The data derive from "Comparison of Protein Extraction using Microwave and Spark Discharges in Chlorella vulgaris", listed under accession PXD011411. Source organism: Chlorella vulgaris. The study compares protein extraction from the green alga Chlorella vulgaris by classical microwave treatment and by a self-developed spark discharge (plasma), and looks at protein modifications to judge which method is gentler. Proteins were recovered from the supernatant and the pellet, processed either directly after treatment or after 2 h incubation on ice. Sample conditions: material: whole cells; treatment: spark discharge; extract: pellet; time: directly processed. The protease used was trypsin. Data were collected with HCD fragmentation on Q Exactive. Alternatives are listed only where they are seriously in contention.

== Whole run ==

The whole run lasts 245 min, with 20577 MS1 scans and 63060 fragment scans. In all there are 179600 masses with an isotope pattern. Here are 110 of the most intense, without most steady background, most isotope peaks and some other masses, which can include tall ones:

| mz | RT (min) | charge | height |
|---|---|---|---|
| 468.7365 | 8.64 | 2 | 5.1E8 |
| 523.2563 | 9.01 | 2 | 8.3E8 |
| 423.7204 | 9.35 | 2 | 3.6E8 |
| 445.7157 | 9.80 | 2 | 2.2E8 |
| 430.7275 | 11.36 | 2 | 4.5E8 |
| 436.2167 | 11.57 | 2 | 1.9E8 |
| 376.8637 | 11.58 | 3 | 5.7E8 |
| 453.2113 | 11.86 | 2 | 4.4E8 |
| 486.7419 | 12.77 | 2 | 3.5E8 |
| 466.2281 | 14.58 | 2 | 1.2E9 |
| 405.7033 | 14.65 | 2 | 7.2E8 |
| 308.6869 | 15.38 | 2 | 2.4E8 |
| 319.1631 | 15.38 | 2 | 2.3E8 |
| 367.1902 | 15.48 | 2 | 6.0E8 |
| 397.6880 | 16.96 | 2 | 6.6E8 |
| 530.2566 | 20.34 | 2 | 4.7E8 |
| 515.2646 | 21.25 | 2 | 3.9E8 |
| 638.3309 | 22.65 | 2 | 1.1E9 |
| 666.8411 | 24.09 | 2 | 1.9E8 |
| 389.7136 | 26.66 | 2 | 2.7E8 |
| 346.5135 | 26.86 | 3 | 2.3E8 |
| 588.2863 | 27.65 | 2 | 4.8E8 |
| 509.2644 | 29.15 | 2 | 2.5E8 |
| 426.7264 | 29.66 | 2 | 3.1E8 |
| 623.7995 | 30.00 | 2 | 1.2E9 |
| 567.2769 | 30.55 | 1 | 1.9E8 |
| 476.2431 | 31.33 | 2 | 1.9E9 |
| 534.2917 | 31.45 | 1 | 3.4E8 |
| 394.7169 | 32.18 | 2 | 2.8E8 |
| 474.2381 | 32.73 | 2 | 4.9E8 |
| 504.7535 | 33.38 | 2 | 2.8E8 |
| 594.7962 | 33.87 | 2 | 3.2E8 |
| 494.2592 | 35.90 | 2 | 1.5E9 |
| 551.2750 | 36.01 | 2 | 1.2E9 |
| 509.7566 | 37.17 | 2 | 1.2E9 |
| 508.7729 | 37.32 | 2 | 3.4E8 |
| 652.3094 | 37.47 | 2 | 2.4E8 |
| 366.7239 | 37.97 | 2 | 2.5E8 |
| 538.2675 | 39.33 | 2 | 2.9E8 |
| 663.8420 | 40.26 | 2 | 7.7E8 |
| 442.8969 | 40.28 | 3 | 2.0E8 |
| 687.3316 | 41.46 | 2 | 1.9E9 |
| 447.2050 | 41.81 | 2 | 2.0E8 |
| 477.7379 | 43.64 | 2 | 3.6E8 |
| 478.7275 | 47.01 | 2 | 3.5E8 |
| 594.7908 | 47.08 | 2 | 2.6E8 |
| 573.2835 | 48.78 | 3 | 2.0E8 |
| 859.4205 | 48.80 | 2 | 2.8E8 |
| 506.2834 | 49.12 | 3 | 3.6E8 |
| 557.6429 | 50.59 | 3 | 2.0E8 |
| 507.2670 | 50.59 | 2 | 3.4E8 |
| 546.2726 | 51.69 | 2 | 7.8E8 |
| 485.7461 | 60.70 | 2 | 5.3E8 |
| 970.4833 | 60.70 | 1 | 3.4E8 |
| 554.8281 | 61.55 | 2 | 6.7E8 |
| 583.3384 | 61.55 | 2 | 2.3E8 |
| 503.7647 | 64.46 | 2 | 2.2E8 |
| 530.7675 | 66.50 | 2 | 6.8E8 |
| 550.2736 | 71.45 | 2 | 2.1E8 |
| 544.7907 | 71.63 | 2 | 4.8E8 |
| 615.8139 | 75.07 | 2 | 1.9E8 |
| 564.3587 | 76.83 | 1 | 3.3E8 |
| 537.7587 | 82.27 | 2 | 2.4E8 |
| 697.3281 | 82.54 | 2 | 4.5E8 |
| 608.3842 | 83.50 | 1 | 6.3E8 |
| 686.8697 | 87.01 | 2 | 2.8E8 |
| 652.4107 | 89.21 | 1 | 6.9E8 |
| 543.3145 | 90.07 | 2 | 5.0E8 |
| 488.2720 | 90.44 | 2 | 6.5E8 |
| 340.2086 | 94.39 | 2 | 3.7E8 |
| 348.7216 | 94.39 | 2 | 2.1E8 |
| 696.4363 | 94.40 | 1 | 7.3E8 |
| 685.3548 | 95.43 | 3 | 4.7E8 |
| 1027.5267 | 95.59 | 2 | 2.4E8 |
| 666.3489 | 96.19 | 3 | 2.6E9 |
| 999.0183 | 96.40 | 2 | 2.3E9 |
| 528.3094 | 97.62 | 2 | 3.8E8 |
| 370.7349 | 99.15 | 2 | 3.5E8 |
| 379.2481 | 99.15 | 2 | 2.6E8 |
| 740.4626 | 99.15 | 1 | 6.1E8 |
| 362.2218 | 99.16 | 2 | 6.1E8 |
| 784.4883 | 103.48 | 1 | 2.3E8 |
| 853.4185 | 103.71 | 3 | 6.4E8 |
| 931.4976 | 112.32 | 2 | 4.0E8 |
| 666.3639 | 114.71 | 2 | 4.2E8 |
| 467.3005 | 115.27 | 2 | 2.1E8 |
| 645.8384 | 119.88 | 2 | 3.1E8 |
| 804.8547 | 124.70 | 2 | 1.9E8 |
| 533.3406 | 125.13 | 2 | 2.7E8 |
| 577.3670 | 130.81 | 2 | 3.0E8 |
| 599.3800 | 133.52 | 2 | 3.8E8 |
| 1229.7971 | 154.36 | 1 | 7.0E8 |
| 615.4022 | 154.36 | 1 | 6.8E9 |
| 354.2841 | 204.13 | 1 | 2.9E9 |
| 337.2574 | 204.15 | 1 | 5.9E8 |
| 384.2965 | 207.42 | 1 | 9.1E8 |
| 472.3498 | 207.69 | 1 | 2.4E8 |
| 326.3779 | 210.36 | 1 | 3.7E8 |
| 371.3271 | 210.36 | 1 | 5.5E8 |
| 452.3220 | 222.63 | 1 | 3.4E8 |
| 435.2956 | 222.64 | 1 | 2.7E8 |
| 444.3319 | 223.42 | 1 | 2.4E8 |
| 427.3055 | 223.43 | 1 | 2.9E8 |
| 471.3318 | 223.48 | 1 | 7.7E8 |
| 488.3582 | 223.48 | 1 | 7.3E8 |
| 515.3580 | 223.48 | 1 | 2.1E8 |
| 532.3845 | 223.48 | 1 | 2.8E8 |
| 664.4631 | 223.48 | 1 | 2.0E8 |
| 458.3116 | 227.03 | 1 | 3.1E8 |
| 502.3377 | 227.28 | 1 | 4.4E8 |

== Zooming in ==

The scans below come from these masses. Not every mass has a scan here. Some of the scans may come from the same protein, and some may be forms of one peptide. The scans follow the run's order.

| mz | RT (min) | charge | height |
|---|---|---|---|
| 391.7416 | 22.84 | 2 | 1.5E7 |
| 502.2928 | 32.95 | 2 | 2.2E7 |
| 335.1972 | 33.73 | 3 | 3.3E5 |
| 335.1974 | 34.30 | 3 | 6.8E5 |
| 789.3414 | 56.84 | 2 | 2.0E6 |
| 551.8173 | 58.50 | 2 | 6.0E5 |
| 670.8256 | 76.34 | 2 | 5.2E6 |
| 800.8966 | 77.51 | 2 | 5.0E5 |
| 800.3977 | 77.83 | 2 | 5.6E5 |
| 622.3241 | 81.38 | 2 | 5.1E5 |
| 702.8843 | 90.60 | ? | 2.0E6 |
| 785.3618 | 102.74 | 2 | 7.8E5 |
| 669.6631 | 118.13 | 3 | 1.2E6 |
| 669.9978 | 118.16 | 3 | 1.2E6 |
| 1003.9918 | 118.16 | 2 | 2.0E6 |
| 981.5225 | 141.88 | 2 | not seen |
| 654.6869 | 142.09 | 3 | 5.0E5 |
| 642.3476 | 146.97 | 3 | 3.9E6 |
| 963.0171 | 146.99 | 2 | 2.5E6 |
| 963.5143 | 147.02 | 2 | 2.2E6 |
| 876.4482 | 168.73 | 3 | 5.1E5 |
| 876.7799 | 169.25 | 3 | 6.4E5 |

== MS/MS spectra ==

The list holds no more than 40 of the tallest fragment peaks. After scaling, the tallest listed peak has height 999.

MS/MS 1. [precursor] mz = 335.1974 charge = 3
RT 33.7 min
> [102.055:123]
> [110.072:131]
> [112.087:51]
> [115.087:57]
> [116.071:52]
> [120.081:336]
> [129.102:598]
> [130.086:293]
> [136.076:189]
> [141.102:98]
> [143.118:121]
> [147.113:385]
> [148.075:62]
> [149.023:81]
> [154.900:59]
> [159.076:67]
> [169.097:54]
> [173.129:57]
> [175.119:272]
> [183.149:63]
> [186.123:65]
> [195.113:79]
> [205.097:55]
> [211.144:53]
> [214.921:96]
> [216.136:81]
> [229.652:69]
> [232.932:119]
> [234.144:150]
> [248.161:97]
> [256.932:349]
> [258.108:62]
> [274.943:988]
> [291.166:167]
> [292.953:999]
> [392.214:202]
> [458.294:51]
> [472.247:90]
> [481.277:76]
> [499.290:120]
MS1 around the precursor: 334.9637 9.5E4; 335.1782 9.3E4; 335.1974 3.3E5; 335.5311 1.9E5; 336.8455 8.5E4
Potential peptides:
1) KLQELTGSK, probability 0.99
From: Uncharacterized protein (D9Q98_006994, A0A9D4YUL0)
Identified fragments: 147.113 y1 +K; 234.144 y2 +S; 291.166 y3 +G; 392.214 y4 +T; 499.290 b4; 129.102 y1-H2O; 130.086 y1-NH3; 216.136 y2-H2O; 481.277 b4-H2O; 102.055 immonium E

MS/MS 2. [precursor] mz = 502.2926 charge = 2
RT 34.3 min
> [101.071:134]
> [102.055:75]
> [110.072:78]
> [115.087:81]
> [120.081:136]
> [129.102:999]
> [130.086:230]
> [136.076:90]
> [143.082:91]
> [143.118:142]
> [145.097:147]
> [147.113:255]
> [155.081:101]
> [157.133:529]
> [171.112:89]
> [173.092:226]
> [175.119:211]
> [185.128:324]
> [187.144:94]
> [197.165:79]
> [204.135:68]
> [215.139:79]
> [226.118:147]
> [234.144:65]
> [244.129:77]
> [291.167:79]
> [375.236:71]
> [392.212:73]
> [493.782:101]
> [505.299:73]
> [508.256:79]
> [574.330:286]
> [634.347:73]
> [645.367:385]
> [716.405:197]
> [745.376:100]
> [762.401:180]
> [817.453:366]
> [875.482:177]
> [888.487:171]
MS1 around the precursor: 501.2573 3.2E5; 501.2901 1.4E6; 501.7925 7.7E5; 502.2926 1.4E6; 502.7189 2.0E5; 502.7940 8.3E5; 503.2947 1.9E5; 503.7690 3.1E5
The same neutral mass as scan 1, in a different charge state. Shared peaks include scan 1's y1, y2, y3 and y4.
Potential peptides:
1) KLQELTGSK, probability 0.99
From: Uncharacterized protein (D9Q98_006994, A0A9D4YUL0)
Identified fragments: 147.113 y1 +K; 234.144 y2 +S; 291.167 y3 +G; 392.212 y4 +T; 505.299 y5 +L; 634.347 y6 +E; 762.401 y7 +Q; 875.482 y8 +L; 129.102 y1-H2O; 130.086 y1-NH3; 745.376 y7-NH3; 493.782 precursor-NH3^2; 101.071 immonium Q; 102.055 immonium E

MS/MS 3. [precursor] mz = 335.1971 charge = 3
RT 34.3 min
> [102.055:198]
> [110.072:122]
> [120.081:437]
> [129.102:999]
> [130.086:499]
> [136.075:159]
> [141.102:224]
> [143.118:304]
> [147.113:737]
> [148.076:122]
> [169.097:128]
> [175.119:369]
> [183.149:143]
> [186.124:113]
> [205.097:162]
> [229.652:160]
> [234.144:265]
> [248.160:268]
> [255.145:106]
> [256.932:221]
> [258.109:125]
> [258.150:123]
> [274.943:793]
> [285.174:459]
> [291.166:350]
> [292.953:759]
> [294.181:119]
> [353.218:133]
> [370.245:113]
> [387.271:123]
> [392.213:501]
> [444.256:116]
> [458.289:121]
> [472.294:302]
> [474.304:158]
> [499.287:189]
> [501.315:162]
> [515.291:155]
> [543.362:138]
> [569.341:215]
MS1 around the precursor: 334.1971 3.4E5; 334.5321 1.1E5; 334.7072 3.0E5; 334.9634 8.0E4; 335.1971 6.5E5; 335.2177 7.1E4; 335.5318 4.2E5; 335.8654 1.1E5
The same precursor as scan 1. Shared peaks include that scan's b4, y1, y2, y3 and y4.
Potential peptides:
1) KLQELTGSK, probability 0.99
From: Uncharacterized protein (D9Q98_006994, A0A9D4YUL0)
Identified fragments: 147.113 y1 +K; 234.144 y2 +S; 291.166 y3 +G; 392.213 y4 +T; 370.245 b3 +KLQ; 499.287 b4 +E; 129.102 y1-H2O; 130.086 y1-NH3; 353.218 b3-NH3; 102.055 immonium E

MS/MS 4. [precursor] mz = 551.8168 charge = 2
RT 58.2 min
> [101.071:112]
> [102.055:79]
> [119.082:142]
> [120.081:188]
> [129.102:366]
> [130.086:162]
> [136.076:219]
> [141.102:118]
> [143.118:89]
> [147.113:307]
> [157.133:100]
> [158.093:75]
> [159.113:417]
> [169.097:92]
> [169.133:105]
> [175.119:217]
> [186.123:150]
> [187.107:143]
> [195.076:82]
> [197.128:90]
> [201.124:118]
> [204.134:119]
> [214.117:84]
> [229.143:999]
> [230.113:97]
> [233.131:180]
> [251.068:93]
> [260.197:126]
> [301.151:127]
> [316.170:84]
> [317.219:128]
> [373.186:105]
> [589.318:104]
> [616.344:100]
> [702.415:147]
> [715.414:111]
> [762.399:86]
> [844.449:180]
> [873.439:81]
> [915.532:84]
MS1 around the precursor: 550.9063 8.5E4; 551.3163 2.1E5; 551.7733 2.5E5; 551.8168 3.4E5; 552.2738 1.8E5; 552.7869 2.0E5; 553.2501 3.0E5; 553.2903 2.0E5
Potential peptides:
1) SVNVANTVLGK isolated at M+1, probability 0.99
From: non-specific serine/threonine protein kinase (D9Q98_000813, A0A9D4TYR1)
Identified fragments: 147.113 y1 +K; 204.134 y2 +G; 317.219 y3 +L; 702.415 y7; 915.532 y9 +NV; 187.107 b2 +SV; 301.151 b3 +N; 129.102 y1-H2O; 130.086 y1-NH3; 186.123 y2-H2O; 169.097 b2-H2O; 159.113 a2

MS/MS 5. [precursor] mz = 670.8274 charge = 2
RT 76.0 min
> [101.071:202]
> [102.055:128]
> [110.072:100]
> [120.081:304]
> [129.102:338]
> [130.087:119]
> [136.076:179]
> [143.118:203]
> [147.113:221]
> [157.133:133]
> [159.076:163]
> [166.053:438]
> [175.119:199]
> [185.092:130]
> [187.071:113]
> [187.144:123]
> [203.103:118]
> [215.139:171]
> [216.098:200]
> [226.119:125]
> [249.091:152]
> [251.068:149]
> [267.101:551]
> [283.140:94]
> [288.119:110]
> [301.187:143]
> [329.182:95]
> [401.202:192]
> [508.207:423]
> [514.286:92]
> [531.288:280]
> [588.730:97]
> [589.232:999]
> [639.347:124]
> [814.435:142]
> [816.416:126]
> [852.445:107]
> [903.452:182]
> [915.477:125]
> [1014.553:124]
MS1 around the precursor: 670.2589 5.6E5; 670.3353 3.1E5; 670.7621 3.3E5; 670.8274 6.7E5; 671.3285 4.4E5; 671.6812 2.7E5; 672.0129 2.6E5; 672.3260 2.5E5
Potential peptides:
1) ITGELLM[+15.9949]TAQTM[+15.9949], probability 0.90
From: Uncharacterized protein (D9Q98_006994, A0A9D4YUL0)
Identified fragments: 166.053 y1 +M[+15.9949]; 267.101 y2 +T; 215.139 b2 +IT; 401.202 b4 +GE; 514.286 b5 +L; 203.103 y2-CH4SO; 249.091 y2-H2O; 187.144 a2; 288.119 TGE internal; 101.071 immonium Q; 102.055 immonium E

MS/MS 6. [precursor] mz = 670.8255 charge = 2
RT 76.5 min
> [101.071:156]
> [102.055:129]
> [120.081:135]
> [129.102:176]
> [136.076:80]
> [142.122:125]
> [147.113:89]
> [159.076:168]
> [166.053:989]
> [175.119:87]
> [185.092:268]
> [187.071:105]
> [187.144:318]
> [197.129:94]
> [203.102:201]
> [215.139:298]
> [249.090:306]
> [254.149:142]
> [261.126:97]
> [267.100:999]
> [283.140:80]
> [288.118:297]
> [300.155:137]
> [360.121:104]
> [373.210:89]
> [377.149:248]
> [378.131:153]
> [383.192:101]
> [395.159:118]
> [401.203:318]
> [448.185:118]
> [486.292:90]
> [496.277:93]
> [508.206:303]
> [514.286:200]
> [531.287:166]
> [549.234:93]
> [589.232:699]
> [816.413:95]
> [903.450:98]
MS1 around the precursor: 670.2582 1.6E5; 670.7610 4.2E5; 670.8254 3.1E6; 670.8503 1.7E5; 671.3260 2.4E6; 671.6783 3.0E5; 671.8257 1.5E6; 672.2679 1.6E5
Same precursor as scan 5. The peaks in common include scan 5's b2, b4, b5, y1 and y2.
Potential peptides:
1) ITGELLM[+15.9949]TAQTM[+15.9949], probability 0.99
From: Uncharacterized protein (D9Q98_006994, A0A9D4YUL0)
Identified fragments: 166.053 y1 +M[+15.9949]; 267.100 y2 +T; 395.159 y3 +Q; 215.139 b2 +IT; 401.203 b4 +GE; 514.286 b5 +L; 203.102 y2-CH4SO; 249.090 y2-H2O; 377.149 y3-H2O; 378.131 y3-NH3; 448.185 y4-H2O; 549.234 y5-H2O; 197.129 b2-H2O; 254.149 b3-H2O; 383.192 b4-H2O; 496.277 b5-H2O; 187.144 a2; 373.210 a4; 486.292 a5; 159.076 TG internal; 187.071 GE internal; 261.126 LM[+15.9949] internal; 288.118 TGE internal; 300.155 GEL internal; 101.071 immonium Q; 102.055 immonium E

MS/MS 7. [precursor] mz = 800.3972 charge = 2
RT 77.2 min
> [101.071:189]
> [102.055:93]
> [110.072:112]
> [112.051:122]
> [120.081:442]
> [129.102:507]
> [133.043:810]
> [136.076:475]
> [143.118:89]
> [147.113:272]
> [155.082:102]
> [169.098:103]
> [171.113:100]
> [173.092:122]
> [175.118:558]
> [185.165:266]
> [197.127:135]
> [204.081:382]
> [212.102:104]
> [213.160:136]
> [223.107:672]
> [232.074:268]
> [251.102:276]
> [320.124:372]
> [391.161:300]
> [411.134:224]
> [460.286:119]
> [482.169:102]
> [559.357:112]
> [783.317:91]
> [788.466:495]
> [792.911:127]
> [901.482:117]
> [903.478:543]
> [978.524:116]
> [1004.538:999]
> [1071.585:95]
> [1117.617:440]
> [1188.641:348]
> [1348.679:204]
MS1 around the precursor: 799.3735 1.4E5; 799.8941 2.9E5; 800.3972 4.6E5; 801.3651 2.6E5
Potential peptides:
1) SYC[+57.0215]ALTDTQVATLR isolated at M+1, probability 0.99
From: Uncharacterized protein (D9Q98_006994, A0A9D4YUL0)
Identified fragments: 175.118 y1 +R; 460.286 y4 +ATL; 559.357 y5 +V; 788.466 y7 +TQ; 903.478 y8 +D; 1004.538 y9 +T; 1117.617 y10 +L; 1188.641 y11 +A; 1348.679 y12 +C[+57.0215]; 251.102 b2 +SY; 411.134 b3 +C[+57.0215]; 482.169 b4 +A; 223.107 a2; 143.118 VA-CO internal; 155.082 AT-H2O internal; 171.113 VA internal; 173.092 AT internal; 204.081 C[+57.0215]A-CO internal; 232.074 C[+57.0215]A internal; 101.071 immonium Q; 133.043 immonium C(cam); 136.076 immonium Y

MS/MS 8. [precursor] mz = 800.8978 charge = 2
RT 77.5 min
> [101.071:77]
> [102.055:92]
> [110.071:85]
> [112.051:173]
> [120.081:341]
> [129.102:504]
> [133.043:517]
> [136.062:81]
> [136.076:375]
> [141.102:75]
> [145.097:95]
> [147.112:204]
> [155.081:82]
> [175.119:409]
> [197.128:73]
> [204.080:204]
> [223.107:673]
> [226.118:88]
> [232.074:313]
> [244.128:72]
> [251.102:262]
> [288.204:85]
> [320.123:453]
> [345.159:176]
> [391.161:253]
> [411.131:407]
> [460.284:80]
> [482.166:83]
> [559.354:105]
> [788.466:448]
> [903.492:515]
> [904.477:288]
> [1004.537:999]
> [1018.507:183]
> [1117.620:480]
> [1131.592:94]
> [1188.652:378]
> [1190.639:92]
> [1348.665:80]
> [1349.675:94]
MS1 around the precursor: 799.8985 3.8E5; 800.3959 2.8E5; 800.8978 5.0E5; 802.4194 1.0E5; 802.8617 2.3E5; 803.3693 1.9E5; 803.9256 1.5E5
Potential peptides:
1) SYC[+57.0215]ALTDTQVATLR isolated at M+2, probability 0.99
From: Uncharacterized protein (D9Q98_006994, A0A9D4YUL0)
Identified fragments: 175.119 y1 +R; 288.204 y2 +L; 460.284 y4 +AT; 559.354 y5 +V; 788.466 y7 +TQ; 903.492 y8 +D; 1004.537 y9 +T; 1117.620 y10 +L; 1188.652 y11 +A; 1348.665 y12 +C[+57.0215]; 251.102 b2 +SY; 411.131 b3 +C[+57.0215]; 482.166 b4 +A; 223.107 a2; 204.080 C[+57.0215]A-CO internal; 232.074 C[+57.0215]A internal; 345.159 C[+57.0215]AL internal; 101.071 immonium Q; 133.043 immonium C(cam); 136.076 immonium Y; 1349.675 y12 isotope

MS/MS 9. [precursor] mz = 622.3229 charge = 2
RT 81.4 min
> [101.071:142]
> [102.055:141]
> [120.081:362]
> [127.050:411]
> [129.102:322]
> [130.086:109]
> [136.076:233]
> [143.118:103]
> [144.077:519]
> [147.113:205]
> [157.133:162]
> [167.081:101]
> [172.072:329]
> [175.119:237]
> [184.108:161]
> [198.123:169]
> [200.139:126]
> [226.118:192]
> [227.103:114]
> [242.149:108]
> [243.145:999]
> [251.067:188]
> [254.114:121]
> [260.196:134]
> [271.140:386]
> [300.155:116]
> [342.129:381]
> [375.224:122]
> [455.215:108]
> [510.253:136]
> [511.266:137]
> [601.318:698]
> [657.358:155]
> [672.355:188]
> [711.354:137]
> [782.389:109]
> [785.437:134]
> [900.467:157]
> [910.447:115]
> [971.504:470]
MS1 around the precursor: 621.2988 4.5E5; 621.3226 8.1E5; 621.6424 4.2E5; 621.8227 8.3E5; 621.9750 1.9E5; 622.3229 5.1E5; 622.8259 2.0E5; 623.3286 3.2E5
Potential peptides: unknown

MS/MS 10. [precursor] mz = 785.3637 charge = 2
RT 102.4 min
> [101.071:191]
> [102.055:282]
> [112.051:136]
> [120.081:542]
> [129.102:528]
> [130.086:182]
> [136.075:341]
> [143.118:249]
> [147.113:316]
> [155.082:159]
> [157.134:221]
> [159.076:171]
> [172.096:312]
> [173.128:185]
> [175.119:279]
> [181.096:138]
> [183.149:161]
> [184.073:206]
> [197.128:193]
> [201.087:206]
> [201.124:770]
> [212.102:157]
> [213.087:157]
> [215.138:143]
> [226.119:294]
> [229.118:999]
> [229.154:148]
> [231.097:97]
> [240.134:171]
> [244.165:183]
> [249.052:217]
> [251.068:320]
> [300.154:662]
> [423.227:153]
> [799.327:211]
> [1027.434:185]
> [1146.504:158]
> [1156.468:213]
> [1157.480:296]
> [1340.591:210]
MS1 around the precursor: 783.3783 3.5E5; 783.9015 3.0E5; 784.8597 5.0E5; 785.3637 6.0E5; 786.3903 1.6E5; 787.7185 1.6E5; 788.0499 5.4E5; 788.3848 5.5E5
Potential peptides:
1) VEALEDIC[+57.0215]ESFEK isolated at M+1, probability 0.99
From: Uncharacterized protein (D9Q98_006994, A0A9D4YUL0)
Identified fragments: 147.113 y1 +K; 423.227 y3 +FE; 799.327 y6 +C[+57.0215]ES; 1027.434 y8 +DI; 1156.468 y9 +E; 1340.591 y11 +AL; 229.118 b2 +VE; 300.154 b3 +A; 1146.504 b10; 129.102 y1-H2O; 130.086 y1-NH3; 201.124 a2; 201.087 EA internal; 102.055 immonium E; 120.081 immonium F; 1157.480 y9 isotope

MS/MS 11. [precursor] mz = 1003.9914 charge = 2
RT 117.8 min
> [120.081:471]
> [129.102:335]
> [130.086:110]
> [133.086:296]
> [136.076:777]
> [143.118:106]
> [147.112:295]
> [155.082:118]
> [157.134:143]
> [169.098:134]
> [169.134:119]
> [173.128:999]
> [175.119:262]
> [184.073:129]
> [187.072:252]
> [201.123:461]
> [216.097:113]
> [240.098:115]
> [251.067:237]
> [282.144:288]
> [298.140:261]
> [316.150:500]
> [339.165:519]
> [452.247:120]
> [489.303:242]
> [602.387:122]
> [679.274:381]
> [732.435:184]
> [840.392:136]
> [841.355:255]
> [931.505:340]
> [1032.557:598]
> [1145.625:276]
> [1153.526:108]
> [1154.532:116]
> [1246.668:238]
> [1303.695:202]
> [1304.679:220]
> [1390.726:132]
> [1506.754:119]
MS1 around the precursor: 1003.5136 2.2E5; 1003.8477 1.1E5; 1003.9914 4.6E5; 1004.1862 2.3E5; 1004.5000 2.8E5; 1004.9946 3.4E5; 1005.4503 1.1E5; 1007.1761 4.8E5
Potential peptides:
1) SIDADDSGTITAEELSAALK, probability 0.99
From: non-specific serine/threonine protein kinase (D9Q98_000813, A0A9D4TYR1)
Identified fragments: 147.112 y1 +K; 489.303 y5; 602.387 y6 +L; 931.505 y9 +AEE; 1032.557 y10 +T; 1145.625 y11 +I; 1246.668 y12 +T; 1303.695 y13 +G; 1390.726 y14 +S; 201.123 b2 +SI; 316.150 b3 +D; 129.102 y1-H2O; 130.086 y1-NH3; 298.140 b3-H2O; 173.128 a2; 187.072 DA internal

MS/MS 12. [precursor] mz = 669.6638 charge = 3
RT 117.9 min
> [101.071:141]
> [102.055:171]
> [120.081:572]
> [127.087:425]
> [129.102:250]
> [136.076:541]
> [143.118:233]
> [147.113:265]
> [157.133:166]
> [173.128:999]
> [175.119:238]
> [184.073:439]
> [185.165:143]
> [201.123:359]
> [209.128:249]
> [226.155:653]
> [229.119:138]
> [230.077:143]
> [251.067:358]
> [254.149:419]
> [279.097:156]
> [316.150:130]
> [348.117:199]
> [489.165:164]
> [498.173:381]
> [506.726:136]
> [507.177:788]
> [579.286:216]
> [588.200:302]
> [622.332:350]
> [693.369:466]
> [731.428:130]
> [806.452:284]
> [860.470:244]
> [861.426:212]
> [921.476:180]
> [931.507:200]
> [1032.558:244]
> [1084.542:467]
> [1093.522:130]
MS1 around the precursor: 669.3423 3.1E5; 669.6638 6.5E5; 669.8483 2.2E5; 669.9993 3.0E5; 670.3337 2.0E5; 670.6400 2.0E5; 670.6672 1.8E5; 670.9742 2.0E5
Same neutral mass as scan 11, at another charge and at about the same time. Recurring here: that scan's b2, b3, y1, y9 and y10.
Potential peptides:
1) SIDADDSGTITAEELSAALK, probability 0.90
From: non-specific serine/threonine protein kinase (D9Q98_000813, A0A9D4TYR1)
Identified fragments: 147.113 y1 +K; 731.428 y7; 860.470 y8 +E; 931.507 y9 +A; 1032.558 y10 +T; 201.123 b2 +SI; 316.150 b3 +D; 129.102 y1-H2O; 173.128 a2; 102.055 immonium E

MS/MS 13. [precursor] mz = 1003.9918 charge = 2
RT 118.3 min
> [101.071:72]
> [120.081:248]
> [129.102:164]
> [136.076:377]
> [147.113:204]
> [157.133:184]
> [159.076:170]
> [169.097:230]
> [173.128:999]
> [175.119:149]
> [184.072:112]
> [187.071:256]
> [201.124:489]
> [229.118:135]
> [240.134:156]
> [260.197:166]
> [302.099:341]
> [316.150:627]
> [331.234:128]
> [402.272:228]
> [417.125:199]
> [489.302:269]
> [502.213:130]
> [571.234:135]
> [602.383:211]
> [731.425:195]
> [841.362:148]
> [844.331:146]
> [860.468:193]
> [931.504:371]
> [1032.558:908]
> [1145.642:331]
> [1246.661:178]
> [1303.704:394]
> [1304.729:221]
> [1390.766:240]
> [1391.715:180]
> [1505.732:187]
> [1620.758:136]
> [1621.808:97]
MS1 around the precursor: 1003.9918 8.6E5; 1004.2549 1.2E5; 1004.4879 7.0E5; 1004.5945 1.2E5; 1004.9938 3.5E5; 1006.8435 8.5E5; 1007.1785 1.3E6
The same neutral mass as scan 12, in a different charge state and at about the same time. Shared peaks include that scan's b2, b3, y1, y7, y8, y9 and y10.
Potential peptides:
1) SIDADDSGTITAEELSAALK, probability 0.99
From: non-specific serine/threonine protein kinase (D9Q98_000813, A0A9D4TYR1)
Identified fragments: 147.113 y1 +K; 260.197 y2 +L; 331.234 y3 +A; 402.272 y4 +A; 489.302 y5 +S; 602.383 y6 +L; 731.425 y7 +E; 860.468 y8 +E; 931.504 y9 +A; 1032.558 y10 +T; 1145.642 y11 +I; 1303.704 y13 +GT; 201.124 b2 +SI; 316.150 b3 +D; 502.213 b5 +AD; 129.102 y1-H2O; 844.331 b9-H2O; 173.128 a2; 159.076 GT internal; 187.071 DA internal; 229.118 ID internal; 302.099 DAD internal; 417.125 DADD internal

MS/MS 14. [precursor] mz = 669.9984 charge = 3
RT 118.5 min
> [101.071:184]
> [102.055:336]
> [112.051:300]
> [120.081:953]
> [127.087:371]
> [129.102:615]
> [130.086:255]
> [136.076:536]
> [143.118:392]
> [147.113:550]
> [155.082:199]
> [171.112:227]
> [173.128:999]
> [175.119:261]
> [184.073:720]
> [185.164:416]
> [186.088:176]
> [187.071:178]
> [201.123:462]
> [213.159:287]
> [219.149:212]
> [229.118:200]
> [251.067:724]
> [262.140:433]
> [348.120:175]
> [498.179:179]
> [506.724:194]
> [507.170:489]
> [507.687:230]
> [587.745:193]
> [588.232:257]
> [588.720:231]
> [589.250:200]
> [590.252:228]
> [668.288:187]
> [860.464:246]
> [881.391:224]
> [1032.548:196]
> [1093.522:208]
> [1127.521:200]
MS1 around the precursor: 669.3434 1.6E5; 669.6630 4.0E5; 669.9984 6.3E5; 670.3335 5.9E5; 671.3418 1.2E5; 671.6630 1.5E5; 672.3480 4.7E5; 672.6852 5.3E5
Potential peptides:
1) SIDADDSGTITAEELSAALK isolated at M+1, probability 0.60
From: non-specific serine/threonine protein kinase (D9Q98_000813, A0A9D4TYR1), if the peptide is right
Identified fragments: 147.113 y1 +K; 860.464 y8; 1032.548 y10 +TA; 201.123 b2 +SI; 129.102 y1-H2O; 130.086 y1-NH3; 173.128 a2; 102.055 immonium E

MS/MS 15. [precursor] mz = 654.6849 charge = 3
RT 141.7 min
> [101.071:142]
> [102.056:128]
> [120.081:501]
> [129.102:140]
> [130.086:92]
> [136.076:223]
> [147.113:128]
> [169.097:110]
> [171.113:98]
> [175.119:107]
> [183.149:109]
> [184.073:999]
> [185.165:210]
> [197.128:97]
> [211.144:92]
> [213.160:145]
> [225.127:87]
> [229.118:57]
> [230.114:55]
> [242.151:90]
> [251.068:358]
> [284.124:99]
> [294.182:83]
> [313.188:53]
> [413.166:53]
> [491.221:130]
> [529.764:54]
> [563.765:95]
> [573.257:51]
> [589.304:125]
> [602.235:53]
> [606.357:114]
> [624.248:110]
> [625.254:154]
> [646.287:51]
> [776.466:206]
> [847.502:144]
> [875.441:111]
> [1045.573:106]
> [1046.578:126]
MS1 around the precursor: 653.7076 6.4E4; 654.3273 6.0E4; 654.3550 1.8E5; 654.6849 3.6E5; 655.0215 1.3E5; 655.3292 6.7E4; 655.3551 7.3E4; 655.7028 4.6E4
Potential peptides:
1) VIASAM[+15.9949]PADEIAGLAQIFK isolated at M+1, probability 0.90
From: non-specific serine/threonine protein kinase (D9Q98_000813, A0A9D4TYR1)
Identified fragments: 147.113 y1 +K; 294.182 y2 +F; 606.357 y5 +AQI; 776.466 y7 +GL; 847.502 y8 +A; 213.160 b2 +VI; 589.304 b6; 129.102 y1-H2O; 130.086 y1-NH3; 185.165 a2; 230.114 ASA internal; 242.151 IAG internal; 284.124 PAD internal; 313.188 LAQ internal; 413.166 PADE internal; 101.071 immonium Q; 102.056 immonium E; 120.081 immonium F

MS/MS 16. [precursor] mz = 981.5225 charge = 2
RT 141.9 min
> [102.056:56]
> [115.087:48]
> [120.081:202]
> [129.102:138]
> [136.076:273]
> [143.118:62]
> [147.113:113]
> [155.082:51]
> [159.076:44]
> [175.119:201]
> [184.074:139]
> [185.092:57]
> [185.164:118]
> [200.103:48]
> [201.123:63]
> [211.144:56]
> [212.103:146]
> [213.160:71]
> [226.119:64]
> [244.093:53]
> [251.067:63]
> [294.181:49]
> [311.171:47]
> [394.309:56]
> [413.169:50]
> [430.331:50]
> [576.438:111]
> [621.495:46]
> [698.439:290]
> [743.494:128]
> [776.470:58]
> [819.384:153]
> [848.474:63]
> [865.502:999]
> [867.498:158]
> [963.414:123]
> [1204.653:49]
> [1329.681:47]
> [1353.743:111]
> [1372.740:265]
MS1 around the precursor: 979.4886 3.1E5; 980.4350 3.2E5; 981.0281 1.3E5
Potential peptides:
1) VIASAM[+15.9949]PADEIAGLAQIFK isolated at M+1, probability 0.85
From: non-specific serine/threonine protein kinase (D9Q98_000813, A0A9D4TYR1)
Identified fragments: 147.113 y1 +K; 294.181 y2 +F; 776.470 y7; 1204.653 y11; 1372.740 y13 +PA; 213.160 b2 +VI; 129.102 y1-H2O; 185.164 a2; 102.056 immonium E; 120.081 immonium F

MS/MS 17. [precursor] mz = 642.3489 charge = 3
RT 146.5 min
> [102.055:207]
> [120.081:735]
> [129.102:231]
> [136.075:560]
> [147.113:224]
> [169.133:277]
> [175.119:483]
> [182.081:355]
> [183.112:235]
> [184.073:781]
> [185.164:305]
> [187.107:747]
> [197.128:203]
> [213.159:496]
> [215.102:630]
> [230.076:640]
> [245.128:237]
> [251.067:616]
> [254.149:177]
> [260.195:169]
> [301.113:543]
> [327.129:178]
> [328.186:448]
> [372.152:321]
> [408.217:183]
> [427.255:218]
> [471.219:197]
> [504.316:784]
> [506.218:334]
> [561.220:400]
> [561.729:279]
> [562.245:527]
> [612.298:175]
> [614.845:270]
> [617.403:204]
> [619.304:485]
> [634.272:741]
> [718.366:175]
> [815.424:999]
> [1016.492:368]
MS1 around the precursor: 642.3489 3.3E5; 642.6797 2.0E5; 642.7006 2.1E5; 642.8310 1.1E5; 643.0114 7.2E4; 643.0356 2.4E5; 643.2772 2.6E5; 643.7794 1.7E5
Potential peptides:
1) DNAAVLVLLSNPVISEDR, probability 0.99
From: Uncharacterized protein (D9Q98_006994, A0A9D4YUL0)
Identified fragments: 175.119 y1 +R; 506.218 y4 +SED; 619.304 y5 +I; 718.366 y6 +V; 815.424 y7 +P; 408.217 y7^2; 1016.492 y9 +SN; 230.076 b2 +DN; 301.113 b3 +A; 372.152 b4 +A; 471.219 b5 +V; 102.055 immonium E

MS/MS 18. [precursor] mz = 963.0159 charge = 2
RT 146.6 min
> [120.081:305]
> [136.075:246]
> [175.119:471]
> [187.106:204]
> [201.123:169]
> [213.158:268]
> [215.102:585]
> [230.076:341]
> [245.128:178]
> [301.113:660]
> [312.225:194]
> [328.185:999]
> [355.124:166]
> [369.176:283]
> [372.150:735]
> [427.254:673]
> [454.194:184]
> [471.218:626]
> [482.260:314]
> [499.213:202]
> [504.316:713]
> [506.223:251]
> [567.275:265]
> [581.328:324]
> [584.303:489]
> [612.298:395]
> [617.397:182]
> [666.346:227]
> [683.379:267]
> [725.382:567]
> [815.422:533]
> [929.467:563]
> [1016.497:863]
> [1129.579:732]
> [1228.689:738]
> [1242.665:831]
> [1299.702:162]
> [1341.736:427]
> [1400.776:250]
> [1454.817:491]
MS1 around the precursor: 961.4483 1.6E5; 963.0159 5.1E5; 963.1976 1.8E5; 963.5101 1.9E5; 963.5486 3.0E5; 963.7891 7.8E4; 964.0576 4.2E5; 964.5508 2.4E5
Same neutral mass as scan 17, at another charge and at about the same time. The peaks in common include that scan's b2, b3, b4, b5, y1, y4, y7 and y9.
Potential peptides:
1) DNAAVLVLLSNPVISEDR, probability 0.98
From: Uncharacterized protein (D9Q98_006994, A0A9D4YUL0)
Identified fragments: 175.119 y1 +R; 506.223 y4 +SED; 815.422 y7 +PVI; 929.467 y8 +N; 1016.497 y9 +S; 1129.579 y10 +L; 1242.665 y11 +L; 1341.736 y12 +V; 1454.817 y13 +L; 230.076 b2 +DN; 301.113 b3 +A; 372.150 b4 +A; 471.218 b5 +V; 584.303 b6 +L; 355.124 b4-NH3; 454.194 b5-NH3; 567.275 b6-NH3; 666.346 b7-NH3; 201.123 LS internal; 213.158 VL internal; 312.225 VLV internal

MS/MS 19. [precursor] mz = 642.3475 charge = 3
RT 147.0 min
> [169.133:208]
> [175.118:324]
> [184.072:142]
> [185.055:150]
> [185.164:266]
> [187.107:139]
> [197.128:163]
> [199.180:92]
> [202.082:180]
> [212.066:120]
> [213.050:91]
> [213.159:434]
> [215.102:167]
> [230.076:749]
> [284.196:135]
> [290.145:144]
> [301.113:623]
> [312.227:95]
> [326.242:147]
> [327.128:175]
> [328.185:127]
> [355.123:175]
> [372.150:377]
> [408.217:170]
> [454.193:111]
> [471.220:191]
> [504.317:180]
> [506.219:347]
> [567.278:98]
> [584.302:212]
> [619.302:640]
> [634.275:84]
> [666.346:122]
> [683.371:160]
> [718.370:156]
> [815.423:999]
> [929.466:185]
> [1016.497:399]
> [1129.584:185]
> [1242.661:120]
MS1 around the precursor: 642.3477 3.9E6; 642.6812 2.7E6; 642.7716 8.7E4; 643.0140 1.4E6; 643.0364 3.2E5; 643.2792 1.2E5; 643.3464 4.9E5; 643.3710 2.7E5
The same neutral mass as scan 18, at another charge and at about the same time. Recurring here: that scan's b6, y1, y4, y7, y8, y9, y10 and y11.
Potential peptides:
1) DNAAVLVLLSNPVISEDR, probability 0.99
From: Uncharacterized protein (D9Q98_006994, A0A9D4YUL0)
Identified fragments: 175.118 y1 +R; 290.145 y2 +D; 506.219 y4 +SE; 619.302 y5 +I; 718.370 y6 +V; 815.423 y7 +P; 408.217 y7^2; 929.466 y8 +N; 1016.497 y9 +S; 1129.584 y10 +L; 1242.661 y11 +L; 230.076 b2 +DN; 301.113 b3 +A; 372.150 b4 +A; 471.220 b5 +V; 584.302 b6 +L; 683.371 b7 +V; 212.066 b2-H2O; 213.050 b2-NH3; 355.123 b4-NH3; 454.193 b5-NH3; 567.278 b6-NH3; 666.346 b7-NH3; 202.082 a2; 169.133 PV-CO internal; 185.164 VL-CO internal; 197.128 PV internal; 213.159 VL internal; 284.196 AVL internal; 312.227 VLV internal; 326.242 LVL internal

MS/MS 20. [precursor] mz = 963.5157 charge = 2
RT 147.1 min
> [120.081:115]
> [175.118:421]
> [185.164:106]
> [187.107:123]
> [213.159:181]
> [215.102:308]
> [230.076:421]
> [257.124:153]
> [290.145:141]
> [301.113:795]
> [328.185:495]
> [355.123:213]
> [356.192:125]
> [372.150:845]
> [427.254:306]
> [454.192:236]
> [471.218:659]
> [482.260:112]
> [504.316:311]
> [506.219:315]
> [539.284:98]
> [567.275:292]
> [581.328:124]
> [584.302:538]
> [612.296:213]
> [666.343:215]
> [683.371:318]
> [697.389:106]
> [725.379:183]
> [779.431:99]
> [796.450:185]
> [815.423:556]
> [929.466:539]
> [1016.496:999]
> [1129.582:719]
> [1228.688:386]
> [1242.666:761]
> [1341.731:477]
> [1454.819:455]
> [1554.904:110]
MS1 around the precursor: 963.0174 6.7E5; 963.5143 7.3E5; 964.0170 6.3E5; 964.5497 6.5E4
Potential peptides:
1) DNAAVLVLLSNPVISEDR isolated at M+1, probability 0.90
From: Uncharacterized protein (D9Q98_006994, A0A9D4YUL0)
Identified fragments: 175.118 y1 +R; 290.145 y2 +D; 506.219 y4 +SE; 815.423 y7 +PVI; 929.466 y8 +N; 1016.496 y9 +S; 1129.582 y10 +L; 1242.666 y11 +L; 1341.731 y12 +V; 1454.819 y13 +L; 230.076 b2 +DN; 301.113 b3 +A; 372.150 b4 +A; 471.218 b5 +V; 584.302 b6 +L; 683.371 b7 +V; 796.450 b8 +L; 355.123 b4-NH3; 454.192 b5-NH3; 567.275 b6-NH3; 666.343 b7-NH3; 779.431 b8-NH3; 185.164 VL-CO internal; 213.159 VL internal; 257.124 NAA internal; 356.192 NAAV internal

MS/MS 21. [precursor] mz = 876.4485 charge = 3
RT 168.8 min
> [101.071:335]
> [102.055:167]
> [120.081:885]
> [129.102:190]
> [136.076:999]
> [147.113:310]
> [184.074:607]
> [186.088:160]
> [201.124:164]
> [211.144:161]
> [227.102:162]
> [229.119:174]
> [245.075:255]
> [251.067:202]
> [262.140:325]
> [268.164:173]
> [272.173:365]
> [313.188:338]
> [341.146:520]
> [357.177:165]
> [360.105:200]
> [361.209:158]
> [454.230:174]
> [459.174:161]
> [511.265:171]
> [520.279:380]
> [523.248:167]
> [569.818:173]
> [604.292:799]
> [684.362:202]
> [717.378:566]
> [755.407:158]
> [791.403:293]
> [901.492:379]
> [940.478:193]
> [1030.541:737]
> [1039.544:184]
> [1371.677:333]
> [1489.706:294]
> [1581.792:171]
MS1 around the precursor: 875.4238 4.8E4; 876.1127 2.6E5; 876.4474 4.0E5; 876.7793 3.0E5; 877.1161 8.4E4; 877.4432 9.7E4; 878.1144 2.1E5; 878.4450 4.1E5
Potential peptides:
1) QALQSGVAANVVDDEVEAILNEVDK isolated at M+1, probability 0.99
From: non-specific serine/threonine protein kinase (D9Q98_000813, A0A9D4TYR1)
Identified fragments: 147.113 y1 +K; 262.140 y2 +D; 361.209 y3 +V; 604.292 y5 +NE; 717.378 y6 +L; 901.492 y8 +AI; 1030.541 y9 +E; 313.188 b3 +QAL; 684.362 b7; 755.407 b8 +A; 940.478 b10 +AN; 1039.544 b11 +V; 129.102 y1-H2O; 101.071 a1; 357.177 LNE internal; 360.105 DDE internal; 459.174 VDDE internal; 102.055 immonium E

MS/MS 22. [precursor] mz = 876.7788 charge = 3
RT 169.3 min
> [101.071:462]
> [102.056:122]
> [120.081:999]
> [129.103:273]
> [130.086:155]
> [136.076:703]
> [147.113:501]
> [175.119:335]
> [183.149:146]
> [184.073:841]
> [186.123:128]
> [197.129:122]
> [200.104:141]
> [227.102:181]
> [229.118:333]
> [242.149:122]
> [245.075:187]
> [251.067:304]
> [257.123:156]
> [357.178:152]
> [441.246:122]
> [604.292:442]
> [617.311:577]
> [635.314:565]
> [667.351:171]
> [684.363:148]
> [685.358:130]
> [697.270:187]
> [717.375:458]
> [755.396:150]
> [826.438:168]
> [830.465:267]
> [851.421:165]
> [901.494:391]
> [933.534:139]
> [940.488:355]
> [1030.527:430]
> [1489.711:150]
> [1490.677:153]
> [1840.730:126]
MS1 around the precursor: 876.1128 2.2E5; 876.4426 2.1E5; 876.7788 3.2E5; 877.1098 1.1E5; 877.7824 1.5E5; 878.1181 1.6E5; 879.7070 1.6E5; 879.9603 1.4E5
Potential peptides:
1) QALQSGVAANVVDDEVEAILNEVDK isolated at M+2, probability 0.98
From: non-specific serine/threonine protein kinase (D9Q98_000813, A0A9D4TYR1)
Identified fragments: 147.113 y1 +K; 604.292 y5; 717.375 y6 +L; 830.465 y7 +I; 901.494 y8 +A; 1030.527 y9 +E; 200.104 b2 +QA; 441.246 b4 +LQ; 684.363 b7 +SGV; 755.396 b8 +A; 826.438 b9 +A; 940.488 b10 +N; 129.103 y1-H2O; 130.086 y1-NH3; 667.351 b7-NH3; 101.071 a1; 242.149 VAA internal; 257.123 AAN internal; 357.178 LNE internal; 102.056 immonium E

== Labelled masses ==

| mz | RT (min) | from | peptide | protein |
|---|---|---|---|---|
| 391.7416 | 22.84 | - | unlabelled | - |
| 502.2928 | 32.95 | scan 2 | KLQELTGSK | Uncharacterized protein (A0A9D4YUL0) |
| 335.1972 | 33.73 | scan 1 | KLQELTGSK | Uncharacterized protein (A0A9D4YUL0) |
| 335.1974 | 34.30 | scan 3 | KLQELTGSK | Uncharacterized protein (A0A9D4YUL0) |
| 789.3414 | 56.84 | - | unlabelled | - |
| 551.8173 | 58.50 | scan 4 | SVNVANTVLGK isolated at M+1 | non-specific serine/threonine protein kinase (A0A9D4TYR1) |
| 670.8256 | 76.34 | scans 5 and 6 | ITGELLM[+15.9949]TAQTM[+15.9949] | Uncharacterized protein (A0A9D4YUL0) |
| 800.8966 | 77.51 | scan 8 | SYC[+57.0215]ALTDTQVATLR isolated at M+2 | Uncharacterized protein (A0A9D4YUL0) |
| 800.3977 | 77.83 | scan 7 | SYC[+57.0215]ALTDTQVATLR isolated at M+1 | Uncharacterized protein (A0A9D4YUL0) |
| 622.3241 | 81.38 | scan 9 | unlabelled | - |
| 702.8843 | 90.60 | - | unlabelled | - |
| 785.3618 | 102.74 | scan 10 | VEALEDIC[+57.0215]ESFEK isolated at M+1 | Uncharacterized protein (A0A9D4YUL0) |
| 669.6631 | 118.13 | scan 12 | SIDADDSGTITAEELSAALK | non-specific serine/threonine protein kinase (A0A9D4TYR1) |
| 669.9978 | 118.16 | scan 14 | SIDADDSGTITAEELSAALK isolated at M+1 (uncertain) | non-specific serine/threonine protein kinase (A0A9D4TYR1), if the peptide is right |
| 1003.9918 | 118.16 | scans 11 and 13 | SIDADDSGTITAEELSAALK | non-specific serine/threonine protein kinase (A0A9D4TYR1) |
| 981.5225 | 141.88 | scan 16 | VIASAM[+15.9949]PADEIAGLAQIFK isolated at M+1 | non-specific serine/threonine protein kinase (A0A9D4TYR1) |
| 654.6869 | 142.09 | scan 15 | VIASAM[+15.9949]PADEIAGLAQIFK isolated at M+1 | non-specific serine/threonine protein kinase (A0A9D4TYR1) |
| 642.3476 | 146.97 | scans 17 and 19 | DNAAVLVLLSNPVISEDR | Uncharacterized protein (A0A9D4YUL0) |
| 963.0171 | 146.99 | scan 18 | DNAAVLVLLSNPVISEDR | Uncharacterized protein (A0A9D4YUL0) |
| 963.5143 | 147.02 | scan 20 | DNAAVLVLLSNPVISEDR isolated at M+1 | Uncharacterized protein (A0A9D4YUL0) |
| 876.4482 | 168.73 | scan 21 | QALQSGVAANVVDDEVEAILNEVDK isolated at M+1 | non-specific serine/threonine protein kinase (A0A9D4TYR1) |
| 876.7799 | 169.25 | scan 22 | QALQSGVAANVVDDEVEAILNEVDK isolated at M+2 | non-specific serine/threonine protein kinase (A0A9D4TYR1) |

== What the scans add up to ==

- Scans 1, 2, 3, 5, 6, 7, 8, 10, 17, 18, 19 and 20: 5 peptides of Uncharacterized protein (D9Q98_006994, A0A9D4YUL0). These scans cover residues 76-93, 124-150, 166-174 and 210-221 of its 221 residues.
- Scans 4, 11, 12, 13, 15, 16, 21 and 22: 4 peptides of non-specific serine/threonine protein kinase (D9Q98_000813, A0A9D4TYR1). These scans cover residues 34-44, 346-384 and 451-475 of its 522 residues. Scan 14 may belong here too.